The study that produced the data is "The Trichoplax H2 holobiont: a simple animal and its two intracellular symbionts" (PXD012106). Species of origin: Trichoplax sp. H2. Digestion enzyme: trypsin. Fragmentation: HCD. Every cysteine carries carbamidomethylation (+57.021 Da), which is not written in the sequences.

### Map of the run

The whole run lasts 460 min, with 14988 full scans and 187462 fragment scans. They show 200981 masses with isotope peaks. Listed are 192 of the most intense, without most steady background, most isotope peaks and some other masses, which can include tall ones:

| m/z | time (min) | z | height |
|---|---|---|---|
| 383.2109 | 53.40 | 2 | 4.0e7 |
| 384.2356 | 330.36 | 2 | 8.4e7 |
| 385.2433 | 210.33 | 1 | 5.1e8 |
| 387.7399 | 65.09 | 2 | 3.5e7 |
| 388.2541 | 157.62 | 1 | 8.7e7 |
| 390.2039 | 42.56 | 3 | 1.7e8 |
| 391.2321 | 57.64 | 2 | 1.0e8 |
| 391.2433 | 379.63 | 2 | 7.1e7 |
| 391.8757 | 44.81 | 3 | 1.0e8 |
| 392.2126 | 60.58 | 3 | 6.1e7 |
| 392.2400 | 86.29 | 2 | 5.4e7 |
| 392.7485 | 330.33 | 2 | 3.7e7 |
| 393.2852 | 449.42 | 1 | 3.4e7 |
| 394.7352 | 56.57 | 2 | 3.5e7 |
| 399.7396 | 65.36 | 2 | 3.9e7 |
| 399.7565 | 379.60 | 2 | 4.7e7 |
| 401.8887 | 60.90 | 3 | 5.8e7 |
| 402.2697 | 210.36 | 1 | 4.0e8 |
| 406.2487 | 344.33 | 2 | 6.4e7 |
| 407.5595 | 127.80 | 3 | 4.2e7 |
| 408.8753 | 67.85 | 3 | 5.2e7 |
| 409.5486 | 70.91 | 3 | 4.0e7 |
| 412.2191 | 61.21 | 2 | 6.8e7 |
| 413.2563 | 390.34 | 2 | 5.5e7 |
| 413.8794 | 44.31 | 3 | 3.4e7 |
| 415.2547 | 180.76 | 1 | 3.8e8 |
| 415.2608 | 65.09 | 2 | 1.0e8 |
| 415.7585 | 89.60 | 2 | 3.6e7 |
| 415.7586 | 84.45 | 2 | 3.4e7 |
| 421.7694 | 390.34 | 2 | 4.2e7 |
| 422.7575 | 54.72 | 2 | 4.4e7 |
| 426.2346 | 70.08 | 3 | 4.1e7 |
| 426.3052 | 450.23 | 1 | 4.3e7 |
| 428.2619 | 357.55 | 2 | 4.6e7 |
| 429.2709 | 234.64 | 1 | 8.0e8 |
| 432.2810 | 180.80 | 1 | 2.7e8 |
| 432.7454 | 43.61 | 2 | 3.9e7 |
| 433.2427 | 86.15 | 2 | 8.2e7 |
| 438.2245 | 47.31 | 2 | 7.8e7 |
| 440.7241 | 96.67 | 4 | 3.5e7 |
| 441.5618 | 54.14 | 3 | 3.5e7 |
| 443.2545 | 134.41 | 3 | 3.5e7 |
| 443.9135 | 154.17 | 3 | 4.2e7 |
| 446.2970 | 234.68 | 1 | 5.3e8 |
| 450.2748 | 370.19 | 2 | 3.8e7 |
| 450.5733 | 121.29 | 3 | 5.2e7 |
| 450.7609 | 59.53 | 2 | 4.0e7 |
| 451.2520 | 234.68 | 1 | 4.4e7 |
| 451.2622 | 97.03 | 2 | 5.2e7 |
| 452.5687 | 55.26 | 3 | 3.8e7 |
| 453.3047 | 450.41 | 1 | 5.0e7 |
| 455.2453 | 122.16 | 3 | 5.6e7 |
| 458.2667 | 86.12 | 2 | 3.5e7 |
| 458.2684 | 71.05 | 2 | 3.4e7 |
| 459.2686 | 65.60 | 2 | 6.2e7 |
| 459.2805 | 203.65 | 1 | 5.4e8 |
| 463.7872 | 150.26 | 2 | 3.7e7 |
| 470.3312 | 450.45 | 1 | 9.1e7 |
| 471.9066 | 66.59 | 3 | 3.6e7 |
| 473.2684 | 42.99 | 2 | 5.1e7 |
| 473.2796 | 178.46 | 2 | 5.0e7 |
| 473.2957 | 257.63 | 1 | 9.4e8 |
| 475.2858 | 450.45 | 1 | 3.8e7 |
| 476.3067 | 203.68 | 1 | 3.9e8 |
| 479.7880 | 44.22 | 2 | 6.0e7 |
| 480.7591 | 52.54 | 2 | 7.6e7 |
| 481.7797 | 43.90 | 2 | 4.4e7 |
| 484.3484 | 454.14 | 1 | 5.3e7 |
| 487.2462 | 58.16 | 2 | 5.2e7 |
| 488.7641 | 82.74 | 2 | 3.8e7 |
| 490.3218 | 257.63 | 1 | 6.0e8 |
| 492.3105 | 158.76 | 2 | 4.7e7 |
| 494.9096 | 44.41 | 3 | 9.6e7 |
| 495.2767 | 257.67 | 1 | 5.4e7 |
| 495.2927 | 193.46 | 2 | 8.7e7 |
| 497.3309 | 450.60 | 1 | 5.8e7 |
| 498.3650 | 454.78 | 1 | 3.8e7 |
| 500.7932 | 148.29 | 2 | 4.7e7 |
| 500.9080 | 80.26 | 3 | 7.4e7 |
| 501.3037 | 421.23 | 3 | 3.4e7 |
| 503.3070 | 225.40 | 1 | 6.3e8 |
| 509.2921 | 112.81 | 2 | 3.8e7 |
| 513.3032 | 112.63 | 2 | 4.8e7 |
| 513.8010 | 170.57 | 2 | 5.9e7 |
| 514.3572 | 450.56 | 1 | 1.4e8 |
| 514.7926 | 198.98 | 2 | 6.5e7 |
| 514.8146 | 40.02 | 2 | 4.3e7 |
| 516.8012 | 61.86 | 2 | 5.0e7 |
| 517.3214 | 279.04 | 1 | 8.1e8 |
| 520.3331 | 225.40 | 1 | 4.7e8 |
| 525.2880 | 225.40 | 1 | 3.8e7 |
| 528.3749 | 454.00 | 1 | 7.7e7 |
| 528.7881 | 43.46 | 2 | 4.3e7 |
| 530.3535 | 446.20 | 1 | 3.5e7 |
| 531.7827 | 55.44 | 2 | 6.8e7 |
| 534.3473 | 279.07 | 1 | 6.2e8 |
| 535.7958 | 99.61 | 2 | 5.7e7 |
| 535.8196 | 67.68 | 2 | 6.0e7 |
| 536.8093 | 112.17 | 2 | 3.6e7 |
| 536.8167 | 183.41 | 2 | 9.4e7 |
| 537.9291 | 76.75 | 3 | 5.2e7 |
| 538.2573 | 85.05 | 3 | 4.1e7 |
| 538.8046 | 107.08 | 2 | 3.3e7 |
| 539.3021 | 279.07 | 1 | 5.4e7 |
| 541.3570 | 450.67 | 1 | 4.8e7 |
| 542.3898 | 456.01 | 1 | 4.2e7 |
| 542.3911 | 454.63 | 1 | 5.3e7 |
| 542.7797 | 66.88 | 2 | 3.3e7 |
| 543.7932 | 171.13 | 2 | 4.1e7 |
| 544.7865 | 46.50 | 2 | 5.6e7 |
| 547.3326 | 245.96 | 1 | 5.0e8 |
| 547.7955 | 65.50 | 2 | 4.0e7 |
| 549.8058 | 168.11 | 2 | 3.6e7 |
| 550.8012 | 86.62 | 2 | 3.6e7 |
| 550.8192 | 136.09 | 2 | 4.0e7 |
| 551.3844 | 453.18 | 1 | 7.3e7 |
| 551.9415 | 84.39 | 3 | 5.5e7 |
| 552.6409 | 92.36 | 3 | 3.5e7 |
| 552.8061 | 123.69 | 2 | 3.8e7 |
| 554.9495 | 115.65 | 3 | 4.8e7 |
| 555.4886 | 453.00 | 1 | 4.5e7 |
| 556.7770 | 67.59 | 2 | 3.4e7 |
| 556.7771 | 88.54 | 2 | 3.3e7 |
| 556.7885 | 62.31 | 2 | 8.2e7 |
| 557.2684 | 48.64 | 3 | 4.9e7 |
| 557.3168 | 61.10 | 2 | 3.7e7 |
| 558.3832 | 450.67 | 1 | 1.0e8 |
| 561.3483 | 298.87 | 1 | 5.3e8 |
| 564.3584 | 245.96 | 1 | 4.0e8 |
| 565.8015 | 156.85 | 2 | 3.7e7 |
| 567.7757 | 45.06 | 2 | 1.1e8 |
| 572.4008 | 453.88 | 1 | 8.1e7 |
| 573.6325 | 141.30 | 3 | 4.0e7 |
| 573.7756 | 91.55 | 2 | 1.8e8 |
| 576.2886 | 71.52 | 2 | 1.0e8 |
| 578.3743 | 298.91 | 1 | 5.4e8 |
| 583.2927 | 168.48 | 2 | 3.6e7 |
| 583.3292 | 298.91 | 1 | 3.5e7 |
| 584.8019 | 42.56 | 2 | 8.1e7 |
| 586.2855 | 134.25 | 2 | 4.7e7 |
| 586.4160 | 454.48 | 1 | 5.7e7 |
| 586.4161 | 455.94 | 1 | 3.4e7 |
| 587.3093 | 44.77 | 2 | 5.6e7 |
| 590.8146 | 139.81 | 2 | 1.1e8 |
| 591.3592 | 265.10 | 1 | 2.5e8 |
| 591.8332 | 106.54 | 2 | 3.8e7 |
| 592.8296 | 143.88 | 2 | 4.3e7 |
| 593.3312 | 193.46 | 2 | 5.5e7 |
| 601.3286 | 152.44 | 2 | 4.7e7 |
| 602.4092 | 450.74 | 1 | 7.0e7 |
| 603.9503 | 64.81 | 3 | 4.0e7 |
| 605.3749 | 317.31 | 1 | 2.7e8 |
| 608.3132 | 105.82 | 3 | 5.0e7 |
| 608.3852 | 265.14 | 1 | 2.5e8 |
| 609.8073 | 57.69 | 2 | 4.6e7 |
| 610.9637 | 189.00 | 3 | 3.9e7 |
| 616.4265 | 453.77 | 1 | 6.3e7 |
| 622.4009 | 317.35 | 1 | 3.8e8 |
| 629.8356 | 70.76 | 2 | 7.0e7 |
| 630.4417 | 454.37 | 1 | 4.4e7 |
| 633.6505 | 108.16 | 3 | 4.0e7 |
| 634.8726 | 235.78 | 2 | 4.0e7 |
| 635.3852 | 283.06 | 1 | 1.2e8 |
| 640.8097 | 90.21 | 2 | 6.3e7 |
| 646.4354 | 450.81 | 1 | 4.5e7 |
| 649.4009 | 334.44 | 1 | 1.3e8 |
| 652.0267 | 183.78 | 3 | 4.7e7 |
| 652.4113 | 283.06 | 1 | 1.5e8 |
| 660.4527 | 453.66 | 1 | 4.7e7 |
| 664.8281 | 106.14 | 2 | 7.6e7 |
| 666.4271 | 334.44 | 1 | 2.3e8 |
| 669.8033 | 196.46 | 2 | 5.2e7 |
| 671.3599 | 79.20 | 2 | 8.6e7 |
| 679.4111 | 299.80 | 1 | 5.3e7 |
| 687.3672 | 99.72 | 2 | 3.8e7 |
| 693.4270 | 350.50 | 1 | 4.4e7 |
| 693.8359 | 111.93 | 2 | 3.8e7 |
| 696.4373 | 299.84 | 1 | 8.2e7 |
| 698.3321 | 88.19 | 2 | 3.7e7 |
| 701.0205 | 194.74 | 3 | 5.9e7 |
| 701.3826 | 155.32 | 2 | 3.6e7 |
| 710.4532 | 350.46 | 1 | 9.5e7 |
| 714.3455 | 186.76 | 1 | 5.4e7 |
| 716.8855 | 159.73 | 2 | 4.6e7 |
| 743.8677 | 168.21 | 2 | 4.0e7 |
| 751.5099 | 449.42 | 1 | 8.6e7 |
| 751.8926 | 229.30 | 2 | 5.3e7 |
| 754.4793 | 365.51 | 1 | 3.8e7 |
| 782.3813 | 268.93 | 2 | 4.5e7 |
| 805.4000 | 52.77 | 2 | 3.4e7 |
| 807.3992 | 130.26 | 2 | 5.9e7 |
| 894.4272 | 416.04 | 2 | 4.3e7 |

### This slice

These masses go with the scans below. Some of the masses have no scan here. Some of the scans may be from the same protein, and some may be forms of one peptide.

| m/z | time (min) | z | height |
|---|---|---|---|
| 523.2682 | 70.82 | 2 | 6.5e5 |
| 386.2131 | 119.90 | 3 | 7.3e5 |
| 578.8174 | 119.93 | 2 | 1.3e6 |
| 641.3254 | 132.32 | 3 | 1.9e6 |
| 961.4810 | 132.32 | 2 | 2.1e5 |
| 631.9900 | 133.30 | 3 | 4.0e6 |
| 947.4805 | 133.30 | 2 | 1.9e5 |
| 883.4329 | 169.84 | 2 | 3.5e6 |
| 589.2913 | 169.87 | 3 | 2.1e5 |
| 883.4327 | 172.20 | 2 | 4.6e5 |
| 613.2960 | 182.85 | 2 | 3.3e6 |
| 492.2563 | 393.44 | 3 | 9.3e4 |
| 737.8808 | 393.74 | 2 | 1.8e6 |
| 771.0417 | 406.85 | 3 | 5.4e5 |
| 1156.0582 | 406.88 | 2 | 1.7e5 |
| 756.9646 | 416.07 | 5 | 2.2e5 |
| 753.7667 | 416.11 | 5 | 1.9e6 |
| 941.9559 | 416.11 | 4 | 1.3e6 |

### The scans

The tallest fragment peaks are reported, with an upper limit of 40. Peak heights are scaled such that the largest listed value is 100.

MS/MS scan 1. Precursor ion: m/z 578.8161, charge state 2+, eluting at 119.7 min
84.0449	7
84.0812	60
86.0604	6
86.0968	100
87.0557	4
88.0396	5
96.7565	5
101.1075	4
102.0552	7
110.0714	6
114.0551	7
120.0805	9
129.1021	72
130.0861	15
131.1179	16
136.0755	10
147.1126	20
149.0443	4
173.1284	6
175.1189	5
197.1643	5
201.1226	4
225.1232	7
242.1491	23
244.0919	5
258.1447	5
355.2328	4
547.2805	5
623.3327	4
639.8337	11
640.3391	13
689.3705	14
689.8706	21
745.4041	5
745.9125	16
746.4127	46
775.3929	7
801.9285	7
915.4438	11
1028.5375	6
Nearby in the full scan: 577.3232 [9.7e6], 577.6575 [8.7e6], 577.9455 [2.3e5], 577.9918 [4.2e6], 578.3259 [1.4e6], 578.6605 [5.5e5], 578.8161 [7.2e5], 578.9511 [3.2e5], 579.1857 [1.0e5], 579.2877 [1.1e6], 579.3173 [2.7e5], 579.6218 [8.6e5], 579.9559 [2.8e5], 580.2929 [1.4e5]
Fragment annotation: 147.1126: y1; 623.3327: y5; 915.4438: y7; 1028.5375: y8; 129.1021: y1-H2O; 130.0861: y1-NH3; 258.1447: y2-H2O; 101.1075: a1; 84.0449: imm E-H2O; 84.0812: imm K-NH3; 86.0968: imm L/I; 102.0552: imm E; 120.0805: imm F; 136.0755: imm Y
Peptide candidates:
  KLYESFLEK: very strong, 99%
Source protein: cAMP-dependent protein kinase regulatory subunit (TRIADDRAFT_37279, B3RMG4, Trichoplax adhaerens)

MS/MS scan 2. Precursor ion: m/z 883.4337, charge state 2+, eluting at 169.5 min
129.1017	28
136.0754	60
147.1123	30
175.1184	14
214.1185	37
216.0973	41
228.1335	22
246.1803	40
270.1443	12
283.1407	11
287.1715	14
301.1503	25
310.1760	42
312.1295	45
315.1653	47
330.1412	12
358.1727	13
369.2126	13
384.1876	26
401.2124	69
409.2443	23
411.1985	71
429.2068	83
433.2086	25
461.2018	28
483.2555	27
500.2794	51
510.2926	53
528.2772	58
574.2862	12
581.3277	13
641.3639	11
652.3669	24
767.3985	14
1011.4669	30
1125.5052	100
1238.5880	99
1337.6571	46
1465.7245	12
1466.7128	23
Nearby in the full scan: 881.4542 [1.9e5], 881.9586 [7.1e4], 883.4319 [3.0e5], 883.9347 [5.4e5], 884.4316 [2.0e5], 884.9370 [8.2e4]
Fragment annotation: 147.1123: y1; 246.1803: y2; 409.2443: y3; 510.2926: y4; 581.3277: y5; 652.3669: y6; 767.3985: y7; 1011.4669: y9; 1125.5052: y10; 1238.5880: y11; 1337.6571: y12; 1465.7245: y14; 214.1185: b3; 301.1503: b4; 358.1727: b5; 429.2068: b6; 528.2772: b7; 641.3639: b8; 129.1017: y1-H2O; 283.1407: b4-H2O; 411.1985: b6-H2O; 401.2124: a6; 500.2794: a7; 216.0973: internal SGA; 228.1335: internal IN; 315.1653: internal VSGA; 136.0754: imm Y
Peptide candidates:
  GGVSGAVINEDDAATYVK: very strong, 99%
Source protein: cAMP-dependent protein kinase regulatory subunit (TRIADDRAFT_37279, B3RMG4, Trichoplax adhaerens)

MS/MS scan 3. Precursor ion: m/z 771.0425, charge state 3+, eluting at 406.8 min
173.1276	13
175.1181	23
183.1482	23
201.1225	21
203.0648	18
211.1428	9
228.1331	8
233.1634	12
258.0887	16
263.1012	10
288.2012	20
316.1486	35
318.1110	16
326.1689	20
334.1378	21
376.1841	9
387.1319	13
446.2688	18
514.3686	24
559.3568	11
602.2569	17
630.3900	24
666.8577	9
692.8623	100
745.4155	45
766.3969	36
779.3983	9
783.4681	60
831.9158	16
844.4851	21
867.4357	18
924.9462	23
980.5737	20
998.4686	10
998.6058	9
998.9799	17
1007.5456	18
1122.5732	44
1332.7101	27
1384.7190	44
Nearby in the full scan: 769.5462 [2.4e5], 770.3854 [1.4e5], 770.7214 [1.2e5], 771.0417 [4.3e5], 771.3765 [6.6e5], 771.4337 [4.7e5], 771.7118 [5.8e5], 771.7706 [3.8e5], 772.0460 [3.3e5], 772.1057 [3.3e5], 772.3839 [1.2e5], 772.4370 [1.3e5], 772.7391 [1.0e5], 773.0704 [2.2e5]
Fragment annotation: 175.1181: y1; 288.2012: y2; 514.3686: y4; 783.4681: y7; 1384.7190: y12; 692.8623: y12(2+); 766.3969: y13(2+); 831.9158: y14(2+); 867.4357: y15(2+); 924.9462: y16(2+); 203.0648: b2; 316.1486: b3; 258.0887: internal PC; 263.1012: internal FD; 318.1110: internal DAM; 334.1378: internal FDA; 376.1841: internal DIF; 387.1319: internal PCE; 602.2569: internal PCESK
Peptide candidates:
  SDIFDAMFPCESKPGDIIIR: very strong, 99%
Source protein: cAMP-dependent protein kinase regulatory subunit (TRIADDRAFT_37279, B3RMG4, Trichoplax adhaerens)

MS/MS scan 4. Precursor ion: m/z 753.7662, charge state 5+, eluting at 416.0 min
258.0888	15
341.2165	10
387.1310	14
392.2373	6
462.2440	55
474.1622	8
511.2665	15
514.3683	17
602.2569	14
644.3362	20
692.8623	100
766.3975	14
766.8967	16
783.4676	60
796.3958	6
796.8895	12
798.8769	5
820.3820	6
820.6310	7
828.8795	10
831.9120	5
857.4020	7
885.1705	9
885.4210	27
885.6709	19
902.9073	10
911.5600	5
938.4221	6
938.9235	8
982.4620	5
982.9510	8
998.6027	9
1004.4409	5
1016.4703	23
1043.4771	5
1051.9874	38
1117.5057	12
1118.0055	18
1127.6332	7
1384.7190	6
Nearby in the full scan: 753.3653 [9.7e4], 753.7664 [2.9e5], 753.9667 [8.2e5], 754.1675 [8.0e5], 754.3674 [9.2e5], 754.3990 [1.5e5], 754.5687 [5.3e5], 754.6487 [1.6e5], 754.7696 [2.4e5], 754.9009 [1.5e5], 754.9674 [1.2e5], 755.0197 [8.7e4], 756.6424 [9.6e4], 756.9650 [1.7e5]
Compared with scan 3, the neutral mass is about 1453.69 Da heavier. The peaks in common include scan 3's y4, y7, y12, y12(2+), y13(2+) and y14(2+).
Fragment annotation: 514.3683: y4; 783.4676: y7; 392.2373: y7(2+); 911.5600: y8; 998.6027: y9; 1127.6332: y10; 644.3362: y11(2+); 1384.7190: y12; 692.8623: y12(2+); 462.2440: y12(3+); 766.3975: y13(2+); 511.2665: y13(3+); 831.9120: y14(2+); 341.2165: b3; 828.8795: b14(2+); 885.4210: b15(2+); 1016.4703: b17(2+); 1051.9874: b18(2+); 1117.5057: b19(2+); 1043.4771: b18-NH3(2+); 258.0888: internal PC; 387.1310: internal PCE; 474.1622: internal PCES; 602.2569: internal PCESK; 766.8967: y13(2+) M+1; 1118.0055: b19(2+) M+1
Peptide candidates:
  NILFSHLDDNERSDIFDAMFPCESKPGDIIIR: strong, 90%
Source protein: cAMP-dependent protein kinase regulatory subunit (TRIADDRAFT_37279, B3RMG4, Trichoplax adhaerens)

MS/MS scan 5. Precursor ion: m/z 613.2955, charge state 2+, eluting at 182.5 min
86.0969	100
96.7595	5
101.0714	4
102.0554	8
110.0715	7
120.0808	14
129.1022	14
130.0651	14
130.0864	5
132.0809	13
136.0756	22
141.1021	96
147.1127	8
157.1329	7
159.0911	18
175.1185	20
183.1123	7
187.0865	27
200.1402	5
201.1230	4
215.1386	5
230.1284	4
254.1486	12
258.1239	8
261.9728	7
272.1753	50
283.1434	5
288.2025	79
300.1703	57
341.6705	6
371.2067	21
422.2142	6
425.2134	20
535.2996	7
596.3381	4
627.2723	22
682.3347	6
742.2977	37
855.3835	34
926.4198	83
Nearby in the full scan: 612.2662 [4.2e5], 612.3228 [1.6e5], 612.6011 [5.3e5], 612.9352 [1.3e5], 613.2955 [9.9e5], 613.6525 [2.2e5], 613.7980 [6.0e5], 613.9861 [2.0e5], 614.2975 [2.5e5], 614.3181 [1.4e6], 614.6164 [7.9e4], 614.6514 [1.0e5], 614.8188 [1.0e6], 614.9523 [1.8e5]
Fragment annotation: 175.1185: y1; 425.2134: y3; 627.2723: y5; 742.2977: y6; 855.3835: y7; 926.4198: y8; 300.1703: b2; 371.2067: b3; 272.1753: a2; 230.1284: internal WA-CO; 258.1239: internal WA; 86.0969: imm L/I; 136.0756: imm Y; 159.0911: imm W
Peptide candidates:
  LWAIDSDSYR: very strong, 99%
Source protein: cAMP-dependent protein kinase regulatory subunit (TRIADDRAFT_37279, B3RMG4, Trichoplax adhaerens)

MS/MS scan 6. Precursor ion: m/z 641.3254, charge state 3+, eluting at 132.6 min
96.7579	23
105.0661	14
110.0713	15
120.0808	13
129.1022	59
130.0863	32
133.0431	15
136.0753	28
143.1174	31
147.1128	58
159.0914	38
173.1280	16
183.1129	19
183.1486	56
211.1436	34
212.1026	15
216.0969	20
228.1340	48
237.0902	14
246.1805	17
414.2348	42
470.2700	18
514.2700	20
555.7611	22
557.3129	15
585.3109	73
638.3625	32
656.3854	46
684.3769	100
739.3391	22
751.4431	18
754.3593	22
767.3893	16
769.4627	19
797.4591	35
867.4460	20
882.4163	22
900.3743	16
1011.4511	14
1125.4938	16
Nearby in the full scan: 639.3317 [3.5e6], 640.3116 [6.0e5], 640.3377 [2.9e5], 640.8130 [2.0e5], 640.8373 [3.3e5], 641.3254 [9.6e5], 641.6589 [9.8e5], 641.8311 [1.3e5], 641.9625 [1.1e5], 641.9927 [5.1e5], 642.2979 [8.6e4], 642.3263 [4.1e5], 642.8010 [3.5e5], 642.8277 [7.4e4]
Against scan 2, this peptide measures about 156.10 Da heavier. Shared peaks include scan 2's y1, y2, y7, y9 and y10. Shifted by that mass: that scan's b5 to 514.2700 (b6 here), b6 to 585.3109 (b7 here), b7 to 684.3769 (b8 here), b8 to 797.4591 (b9 here).
Fragment annotation: 147.1128: y1; 246.1805: y2; 767.3893: y7; 882.4163: y8; 1011.4511: y9; 1125.4938: y10; 514.2700: b6; 585.3109: b7; 684.3769: b8; 797.4591: b9; 129.1022: y1-H2O; 130.0863: y1-NH3; 557.3129: a7; 656.3854: a8; 769.4627: a9; 216.0969: internal SGA; 228.1340: internal GAV; 136.0753: imm Y
Peptide candidates:
  RGGVSGAVINEDDAATYVK: very strong, 99%
Source protein: cAMP-dependent protein kinase regulatory subunit (TRIADDRAFT_37279, B3RMG4, Trichoplax adhaerens)

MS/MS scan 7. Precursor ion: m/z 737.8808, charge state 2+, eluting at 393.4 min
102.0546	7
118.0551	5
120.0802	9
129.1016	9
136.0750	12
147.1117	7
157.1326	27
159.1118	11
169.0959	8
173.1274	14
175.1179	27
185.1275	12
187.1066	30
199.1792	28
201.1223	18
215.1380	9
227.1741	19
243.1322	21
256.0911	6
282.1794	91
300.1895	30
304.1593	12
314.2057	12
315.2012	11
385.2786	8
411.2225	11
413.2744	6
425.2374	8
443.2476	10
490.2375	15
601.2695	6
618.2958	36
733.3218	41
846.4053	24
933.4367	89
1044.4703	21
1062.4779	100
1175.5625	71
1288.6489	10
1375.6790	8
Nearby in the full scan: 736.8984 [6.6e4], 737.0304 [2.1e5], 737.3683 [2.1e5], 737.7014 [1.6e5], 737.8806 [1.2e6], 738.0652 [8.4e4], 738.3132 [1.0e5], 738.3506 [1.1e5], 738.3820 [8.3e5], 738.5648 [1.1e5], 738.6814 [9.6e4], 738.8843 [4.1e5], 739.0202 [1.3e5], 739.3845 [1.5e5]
Fragment annotation: 175.1179: y1; 304.1593: y2; 490.2375: y3; 618.2958: y4; 733.3218: y5; 846.4053: y6; 933.4367: y7; 1062.4779: y8; 1175.5625: y9; 1288.6489: y10; 1375.6790: y11; 187.1066: b2; 300.1895: b3; 413.2744: b4; 601.2695: y4-NH3; 1044.4703: y8-H2O; 169.0959: b2-H2O; 282.1794: b3-H2O; 159.1118: a2; 385.2786: a4; 173.1274: internal SI-CO; 199.1792: internal IL-CO; 201.1223: internal SI; 215.1380: internal LE-CO; 227.1741: internal IL; 243.1322: internal LE; 314.2057: internal SIL; 443.2476: internal SILE; 102.0546: imm E
Peptide candidates:
  VSILESLDQWER: very strong, 99%
Source protein: cAMP-dependent protein kinase regulatory subunit (TRIADDRAFT_37279, B3RMG4, Trichoplax adhaerens)

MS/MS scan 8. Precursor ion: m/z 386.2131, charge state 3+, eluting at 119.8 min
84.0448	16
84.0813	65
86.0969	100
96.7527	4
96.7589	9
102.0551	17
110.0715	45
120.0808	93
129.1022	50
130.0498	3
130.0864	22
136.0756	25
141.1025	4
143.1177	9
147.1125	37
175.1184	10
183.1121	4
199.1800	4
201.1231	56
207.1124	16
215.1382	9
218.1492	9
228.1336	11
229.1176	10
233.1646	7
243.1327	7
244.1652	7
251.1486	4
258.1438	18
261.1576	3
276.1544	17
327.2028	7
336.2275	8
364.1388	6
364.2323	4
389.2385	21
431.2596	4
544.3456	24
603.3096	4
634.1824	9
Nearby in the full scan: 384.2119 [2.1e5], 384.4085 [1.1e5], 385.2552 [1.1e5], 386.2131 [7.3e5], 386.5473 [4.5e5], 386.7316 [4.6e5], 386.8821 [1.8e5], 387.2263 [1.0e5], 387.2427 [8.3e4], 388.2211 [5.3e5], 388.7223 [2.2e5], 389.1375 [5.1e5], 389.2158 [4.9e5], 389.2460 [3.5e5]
Fragment annotation: 147.1125: y1; 276.1544: y2; 389.2385: y3; 129.1022: y1-H2O; 130.0864: y1-NH3; 258.1438: y2-H2O; 603.3096: b5-H2O; 215.1382: internal LE-CO; 233.1646: internal FL-CO; 243.1327: internal LE; 261.1576: internal FL; 84.0448: imm E-H2O; 84.0813: imm K-NH3; 86.0969: imm L/I; 102.0551: imm E; 120.0808: imm F; 136.0756: imm Y
Peptide candidates:
  KLYESFLEK: strong, 90%
Source protein: cAMP-dependent protein kinase regulatory subunit (TRIADDRAFT_37279, B3RMG4, Trichoplax adhaerens)

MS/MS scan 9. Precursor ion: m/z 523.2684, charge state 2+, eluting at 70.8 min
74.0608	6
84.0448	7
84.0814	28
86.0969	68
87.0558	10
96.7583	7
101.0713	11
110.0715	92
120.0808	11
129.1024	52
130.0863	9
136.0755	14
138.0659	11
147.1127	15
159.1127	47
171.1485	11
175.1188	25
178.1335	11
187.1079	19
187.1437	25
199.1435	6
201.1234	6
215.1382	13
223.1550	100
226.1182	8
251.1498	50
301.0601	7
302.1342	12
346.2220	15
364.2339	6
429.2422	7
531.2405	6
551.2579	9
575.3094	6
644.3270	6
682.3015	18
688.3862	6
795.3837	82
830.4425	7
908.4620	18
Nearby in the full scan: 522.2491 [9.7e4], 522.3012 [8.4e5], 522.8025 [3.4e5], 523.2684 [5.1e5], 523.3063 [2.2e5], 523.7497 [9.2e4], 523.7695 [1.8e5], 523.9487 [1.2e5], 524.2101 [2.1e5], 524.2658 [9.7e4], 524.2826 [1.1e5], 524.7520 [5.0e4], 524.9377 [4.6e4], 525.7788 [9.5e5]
Fragment annotation: 175.1188: y1; 551.2579: y5; 682.3015: y6; 795.3837: y7; 908.4620: y8; 251.1498: b2; 364.2339: b3; 346.2220: b3-H2O; 223.1550: a2; 74.0608: imm T; 86.0969: imm L/I; 110.0715: imm H
Peptide candidates:
  HILMGSTMR: very strong, 99%
Source protein: cAMP-dependent protein kinase regulatory subunit (TRIADDRAFT_37279, B3RMG4, Trichoplax adhaerens)

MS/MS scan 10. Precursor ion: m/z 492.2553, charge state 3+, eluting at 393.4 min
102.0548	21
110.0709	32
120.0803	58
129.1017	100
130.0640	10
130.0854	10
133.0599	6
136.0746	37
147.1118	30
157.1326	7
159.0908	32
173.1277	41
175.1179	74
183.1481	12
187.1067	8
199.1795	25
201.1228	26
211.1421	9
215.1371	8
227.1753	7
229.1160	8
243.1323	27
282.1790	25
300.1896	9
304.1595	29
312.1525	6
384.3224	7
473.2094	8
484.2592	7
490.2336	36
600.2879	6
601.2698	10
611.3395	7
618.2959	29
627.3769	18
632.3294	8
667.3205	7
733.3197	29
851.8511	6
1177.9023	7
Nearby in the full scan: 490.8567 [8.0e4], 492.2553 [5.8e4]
Same neutral mass as scan 7, at another charge and at about the same time. Shared peaks include that scan's b2, b3, y1, y2, y3, y4 and y5.
Fragment annotation: 175.1179: y1; 304.1595: y2; 490.2336: y3; 618.2959: y4; 733.3197: y5; 187.1067: b2; 300.1896: b3; 473.2094: y3-NH3; 600.2879: y4-H2O; 601.2698: y4-NH3; 282.1790: b3-H2O; 611.3395: b6-H2O; 102.0548: imm E; 159.0908: imm W
Peptide candidates:
  VSILESLDQWER: very strong, 99%
Source protein: cAMP-dependent protein kinase regulatory subunit (TRIADDRAFT_37279, B3RMG4, Trichoplax adhaerens)

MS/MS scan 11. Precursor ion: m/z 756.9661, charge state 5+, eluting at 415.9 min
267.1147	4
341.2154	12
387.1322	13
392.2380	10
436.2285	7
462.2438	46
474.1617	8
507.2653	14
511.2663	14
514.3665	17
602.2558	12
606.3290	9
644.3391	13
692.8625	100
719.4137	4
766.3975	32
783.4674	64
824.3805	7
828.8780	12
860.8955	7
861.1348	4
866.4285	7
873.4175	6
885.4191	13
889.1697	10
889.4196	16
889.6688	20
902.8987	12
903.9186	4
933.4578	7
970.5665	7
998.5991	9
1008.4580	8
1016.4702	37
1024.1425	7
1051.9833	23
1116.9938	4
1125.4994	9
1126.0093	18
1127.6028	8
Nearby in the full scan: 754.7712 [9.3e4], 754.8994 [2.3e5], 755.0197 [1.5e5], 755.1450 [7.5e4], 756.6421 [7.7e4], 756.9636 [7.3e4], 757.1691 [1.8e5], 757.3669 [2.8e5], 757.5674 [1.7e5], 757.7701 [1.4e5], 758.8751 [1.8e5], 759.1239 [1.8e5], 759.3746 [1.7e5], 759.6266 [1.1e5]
Against scan 4, the neutral mass is about 16.00 Da heavier. The peaks in common include scan 4's y7, y7(2+), y9, y11(2+), y12(2+), y12(3+), y13(2+) and y13(3+). Moved by the same mass, divided by the ion's charge: that scan's b19(2+) to 1125.4994.
Fragment annotation: 514.3665: y4; 783.4674: y7; 392.2380: y7(2+); 998.5991: y9; 644.3391: y11(2+); 692.8625: y12(2+); 462.2438: y12(3+); 766.3975: y13(2+); 511.2663: y13(3+); 341.2154: b3; 828.8780: b14(2+); 885.4191: b15(2+); 1016.4702: b17(2+); 1051.9833: b18(2+); 1125.4994: b19(2+); 866.4285: y15-H2O(2+); 1116.9938: b19-NH3(2+); 387.1322: internal PCE; 474.1617: internal PCES; 602.2558: internal PCESK; 1126.0093: b19(2+) M+1
Peptide candidates:
  NILFSHLDDNERSDIFDAM(+15.99)FPCESKPGDIIIR: strong, 90%
Source protein: cAMP-dependent protein kinase regulatory subunit (TRIADDRAFT_37279, B3RMG4, Trichoplax adhaerens)

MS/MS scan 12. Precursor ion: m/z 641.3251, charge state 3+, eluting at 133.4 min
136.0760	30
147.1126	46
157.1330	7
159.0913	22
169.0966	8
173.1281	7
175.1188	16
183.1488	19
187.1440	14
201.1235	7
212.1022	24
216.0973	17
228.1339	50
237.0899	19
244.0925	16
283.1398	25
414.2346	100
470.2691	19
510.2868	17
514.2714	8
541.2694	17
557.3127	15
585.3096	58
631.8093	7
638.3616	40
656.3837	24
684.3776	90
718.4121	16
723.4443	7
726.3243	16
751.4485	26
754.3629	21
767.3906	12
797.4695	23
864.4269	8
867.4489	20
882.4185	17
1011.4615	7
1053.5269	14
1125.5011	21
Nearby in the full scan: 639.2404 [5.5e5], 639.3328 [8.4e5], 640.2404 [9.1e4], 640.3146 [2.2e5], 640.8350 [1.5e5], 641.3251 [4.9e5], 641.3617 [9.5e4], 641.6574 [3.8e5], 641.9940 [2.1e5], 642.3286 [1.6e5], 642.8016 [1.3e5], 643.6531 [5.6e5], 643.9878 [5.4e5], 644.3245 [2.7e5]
Same precursor as scan 6. Recurring here: that scan's b6, b7, b8, y1, y7, y8, y9 and y10.
Fragment annotation: 147.1126: y1; 510.2868: y4; 767.3906: y7; 882.4185: y8; 1011.4615: y9; 1125.5011: y10; 514.2714: b6; 585.3096: b7; 684.3776: b8; 557.3127: a7; 656.3837: a8; 216.0973: internal SGA; 228.1339: internal GAV; 136.0760: imm Y
Peptide candidates:
  RGGVSGAVINEDDAATYVK: very strong, 99%
Source protein: cAMP-dependent protein kinase regulatory subunit (TRIADDRAFT_37279, B3RMG4, Trichoplax adhaerens)

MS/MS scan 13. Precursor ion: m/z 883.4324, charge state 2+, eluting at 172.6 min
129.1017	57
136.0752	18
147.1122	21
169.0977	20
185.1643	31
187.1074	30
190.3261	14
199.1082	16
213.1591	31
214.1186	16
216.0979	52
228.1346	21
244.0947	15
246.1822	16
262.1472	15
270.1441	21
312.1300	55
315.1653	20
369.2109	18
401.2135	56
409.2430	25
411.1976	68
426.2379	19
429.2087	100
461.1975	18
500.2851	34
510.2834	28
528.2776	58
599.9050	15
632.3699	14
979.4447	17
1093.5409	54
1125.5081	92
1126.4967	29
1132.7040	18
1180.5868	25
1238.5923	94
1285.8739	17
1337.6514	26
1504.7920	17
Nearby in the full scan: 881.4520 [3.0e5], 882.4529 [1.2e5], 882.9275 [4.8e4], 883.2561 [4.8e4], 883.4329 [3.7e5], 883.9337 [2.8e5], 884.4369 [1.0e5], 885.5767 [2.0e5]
The same precursor as scan 2, but 3 min later. Recurring here: scan 2's b7, y1, y2, y3, y4, y10, y11 and y12.
Fragment annotation: 147.1122: y1; 246.1822: y2; 409.2430: y3; 510.2834: y4; 1125.5081: y10; 1238.5923: y11; 1337.6514: y12; 214.1186: b3; 429.2087: b6; 528.2776: b7; 129.1017: y1-H2O; 411.1976: b6-H2O; 401.2135: a6; 500.2851: a7; 169.0977: internal VS-H2O; 185.1643: internal VI-CO; 187.1074: internal VS; 213.1591: internal VI; 216.0979: internal SGA; 228.1346: internal IN; 244.0947: internal NE; 315.1653: internal VSGA; 136.0752: imm Y
Peptide candidates:
  GGVSGAVINEDDAATYVK: strong, 90%
Source protein: cAMP-dependent protein kinase regulatory subunit (TRIADDRAFT_37279, B3RMG4, Trichoplax adhaerens)

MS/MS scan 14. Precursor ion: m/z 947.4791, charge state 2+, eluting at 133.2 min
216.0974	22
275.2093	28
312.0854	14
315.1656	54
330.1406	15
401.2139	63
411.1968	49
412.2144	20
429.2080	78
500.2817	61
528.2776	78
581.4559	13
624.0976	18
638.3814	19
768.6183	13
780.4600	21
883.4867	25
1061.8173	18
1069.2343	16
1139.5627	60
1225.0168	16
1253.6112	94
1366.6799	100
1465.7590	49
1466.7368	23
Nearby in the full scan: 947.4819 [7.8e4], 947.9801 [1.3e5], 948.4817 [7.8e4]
Relative to scan 2, this peptide measures about 128.09 Da heavier. Recurring here: scan 2's b6 and b7. Shifted by that mass: that scan's y1 to 275.2093 (y2 here), y4 to 638.3814 (y5 here), y6 to 780.4600 (y7 here), y9 to 1139.5627 (y10 here), y10 to 1253.6112 (y11 here).
Fragment annotation: 275.2093: y2; 638.3814: y5; 780.4600: y7; 1139.5627: y10; 1253.6112: y11; 1366.6799: y12; 1465.7590: y13; 429.2080: b6; 528.2776: b7; 411.1968: b6-H2O; 401.2139: a6; 500.2817: a7; 216.0974: internal SGA; 315.1656: internal VSGA
Peptide candidates:
  GGVSGAVINEDDAATYVKK: strong, 90%
Source protein: cAMP-dependent protein kinase regulatory subunit (TRIADDRAFT_37279, B3RMG4, Trichoplax adhaerens)

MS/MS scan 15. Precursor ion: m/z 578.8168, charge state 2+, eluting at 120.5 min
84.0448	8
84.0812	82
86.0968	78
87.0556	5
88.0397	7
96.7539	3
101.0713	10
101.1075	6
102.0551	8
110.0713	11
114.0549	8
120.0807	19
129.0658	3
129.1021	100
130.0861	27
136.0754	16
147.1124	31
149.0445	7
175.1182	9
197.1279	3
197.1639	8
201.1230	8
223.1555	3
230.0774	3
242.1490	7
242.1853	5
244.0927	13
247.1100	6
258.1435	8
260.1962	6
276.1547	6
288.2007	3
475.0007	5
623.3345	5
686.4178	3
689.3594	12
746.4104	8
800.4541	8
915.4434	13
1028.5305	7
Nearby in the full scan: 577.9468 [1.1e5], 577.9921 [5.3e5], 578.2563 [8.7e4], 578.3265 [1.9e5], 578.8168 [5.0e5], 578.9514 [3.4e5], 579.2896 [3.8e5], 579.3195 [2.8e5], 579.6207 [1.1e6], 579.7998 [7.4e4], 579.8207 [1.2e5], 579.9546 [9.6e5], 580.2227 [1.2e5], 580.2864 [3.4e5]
The same precursor as scan 1. Recurring here: scan 1's y1, y5, y7 and y8.
Fragment annotation: 147.1124: y1; 276.1547: y2; 623.3345: y5; 915.4434: y7; 1028.5305: y8; 242.1853: b2; 129.1021: y1-H2O; 130.0861: y1-NH3; 258.1435: y2-H2O; 101.1075: a1; 84.0448: imm E-H2O; 84.0812: imm K-NH3; 86.0968: imm L/I; 102.0551: imm E; 120.0807: imm F; 136.0754: imm Y
Peptide candidates:
  KLYESFLEK: very strong, 99%
Source protein: cAMP-dependent protein kinase regulatory subunit (TRIADDRAFT_37279, B3RMG4, Trichoplax adhaerens)

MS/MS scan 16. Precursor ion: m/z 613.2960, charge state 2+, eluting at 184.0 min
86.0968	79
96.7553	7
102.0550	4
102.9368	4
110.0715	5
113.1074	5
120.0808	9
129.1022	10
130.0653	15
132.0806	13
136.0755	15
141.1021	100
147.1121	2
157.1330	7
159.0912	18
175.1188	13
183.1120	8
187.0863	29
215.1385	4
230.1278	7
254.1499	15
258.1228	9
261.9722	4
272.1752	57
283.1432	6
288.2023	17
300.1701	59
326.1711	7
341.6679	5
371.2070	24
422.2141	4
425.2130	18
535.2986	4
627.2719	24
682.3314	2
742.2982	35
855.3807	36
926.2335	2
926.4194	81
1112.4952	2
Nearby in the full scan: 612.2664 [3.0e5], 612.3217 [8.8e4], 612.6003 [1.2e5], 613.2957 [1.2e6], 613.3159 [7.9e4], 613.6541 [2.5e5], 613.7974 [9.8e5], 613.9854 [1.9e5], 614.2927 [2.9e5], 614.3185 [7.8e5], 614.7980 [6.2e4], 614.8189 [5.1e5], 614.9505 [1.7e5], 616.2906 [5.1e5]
Same precursor as scan 5, but 2 min later. The peaks in common include scan 5's b2, b3, y1, y3, y5, y6, y7 and y8.
Fragment annotation: 175.1188: y1; 425.2130: y3; 627.2719: y5; 742.2982: y6; 855.3807: y7; 926.4194: y8; 1112.4952: y9; 300.1701: b2; 371.2070: b3; 272.1752: a2; 230.1278: internal WA-CO; 258.1228: internal WA; 86.0968: imm L/I; 136.0755: imm Y; 159.0912: imm W
Peptide candidates:
  LWAIDSDSYR: very strong, 99%
Source protein: cAMP-dependent protein kinase regulatory subunit (TRIADDRAFT_37279, B3RMG4, Trichoplax adhaerens)

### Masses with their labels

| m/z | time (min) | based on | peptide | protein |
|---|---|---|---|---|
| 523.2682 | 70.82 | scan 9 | HILMGSTMR | cAMP-dependent protein kinase regulatory subunit (B3RMG4) |
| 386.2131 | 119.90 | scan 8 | KLYESFLEK | cAMP-dependent protein kinase regulatory subunit (B3RMG4) |
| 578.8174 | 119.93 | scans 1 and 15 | KLYESFLEK | cAMP-dependent protein kinase regulatory subunit (B3RMG4) |
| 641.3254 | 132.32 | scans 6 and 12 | RGGVSGAVINEDDAATYVK | cAMP-dependent protein kinase regulatory subunit (B3RMG4) |
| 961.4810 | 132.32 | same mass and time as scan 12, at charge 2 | RGGVSGAVINEDDAATYVK | cAMP-dependent protein kinase regulatory subunit (B3RMG4) |
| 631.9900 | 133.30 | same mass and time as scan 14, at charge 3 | GGVSGAVINEDDAATYVKK | cAMP-dependent protein kinase regulatory subunit (B3RMG4) |
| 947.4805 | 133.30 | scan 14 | GGVSGAVINEDDAATYVKK | cAMP-dependent protein kinase regulatory subunit (B3RMG4) |
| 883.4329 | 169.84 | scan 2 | GGVSGAVINEDDAATYVK | cAMP-dependent protein kinase regulatory subunit (B3RMG4) |
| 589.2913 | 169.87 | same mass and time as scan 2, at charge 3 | GGVSGAVINEDDAATYVK | cAMP-dependent protein kinase regulatory subunit (B3RMG4) |
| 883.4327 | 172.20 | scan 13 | GGVSGAVINEDDAATYVK | cAMP-dependent protein kinase regulatory subunit (B3RMG4) |
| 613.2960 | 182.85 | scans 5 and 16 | LWAIDSDSYR | cAMP-dependent protein kinase regulatory subunit (B3RMG4) |
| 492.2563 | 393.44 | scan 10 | VSILESLDQWER | cAMP-dependent protein kinase regulatory subunit (B3RMG4) |
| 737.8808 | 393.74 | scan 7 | VSILESLDQWER | cAMP-dependent protein kinase regulatory subunit (B3RMG4) |
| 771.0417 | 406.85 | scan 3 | SDIFDAMFPCESKPGDIIIR | cAMP-dependent protein kinase regulatory subunit (B3RMG4) |
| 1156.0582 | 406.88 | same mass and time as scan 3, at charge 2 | SDIFDAMFPCESKPGDIIIR | cAMP-dependent protein kinase regulatory subunit (B3RMG4) |
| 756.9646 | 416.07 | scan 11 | NILFSHLDDNERSDIFDAM(+15.99)FPCESKPGDIIIR | cAMP-dependent protein kinase regulatory subunit (B3RMG4) |
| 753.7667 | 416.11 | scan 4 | NILFSHLDDNERSDIFDAMFPCESKPGDIIIR | cAMP-dependent protein kinase regulatory subunit (B3RMG4) |
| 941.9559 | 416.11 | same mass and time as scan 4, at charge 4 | NILFSHLDDNERSDIFDAMFPCESKPGDIIIR | cAMP-dependent protein kinase regulatory subunit (B3RMG4) |

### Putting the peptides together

- Scans 1, 2, 3, 4, 5, 6, 7, 8, 9, 10, 11, 12, 13, 14, 15 and 16: 9 peptides of cAMP-dependent protein kinase regulatory subunit (TRIADDRAFT_37279, B3RMG4, Trichoplax adhaerens). These scans cover residues 98-117, 136-167, 224-242 and 245-265 of its 382 residues.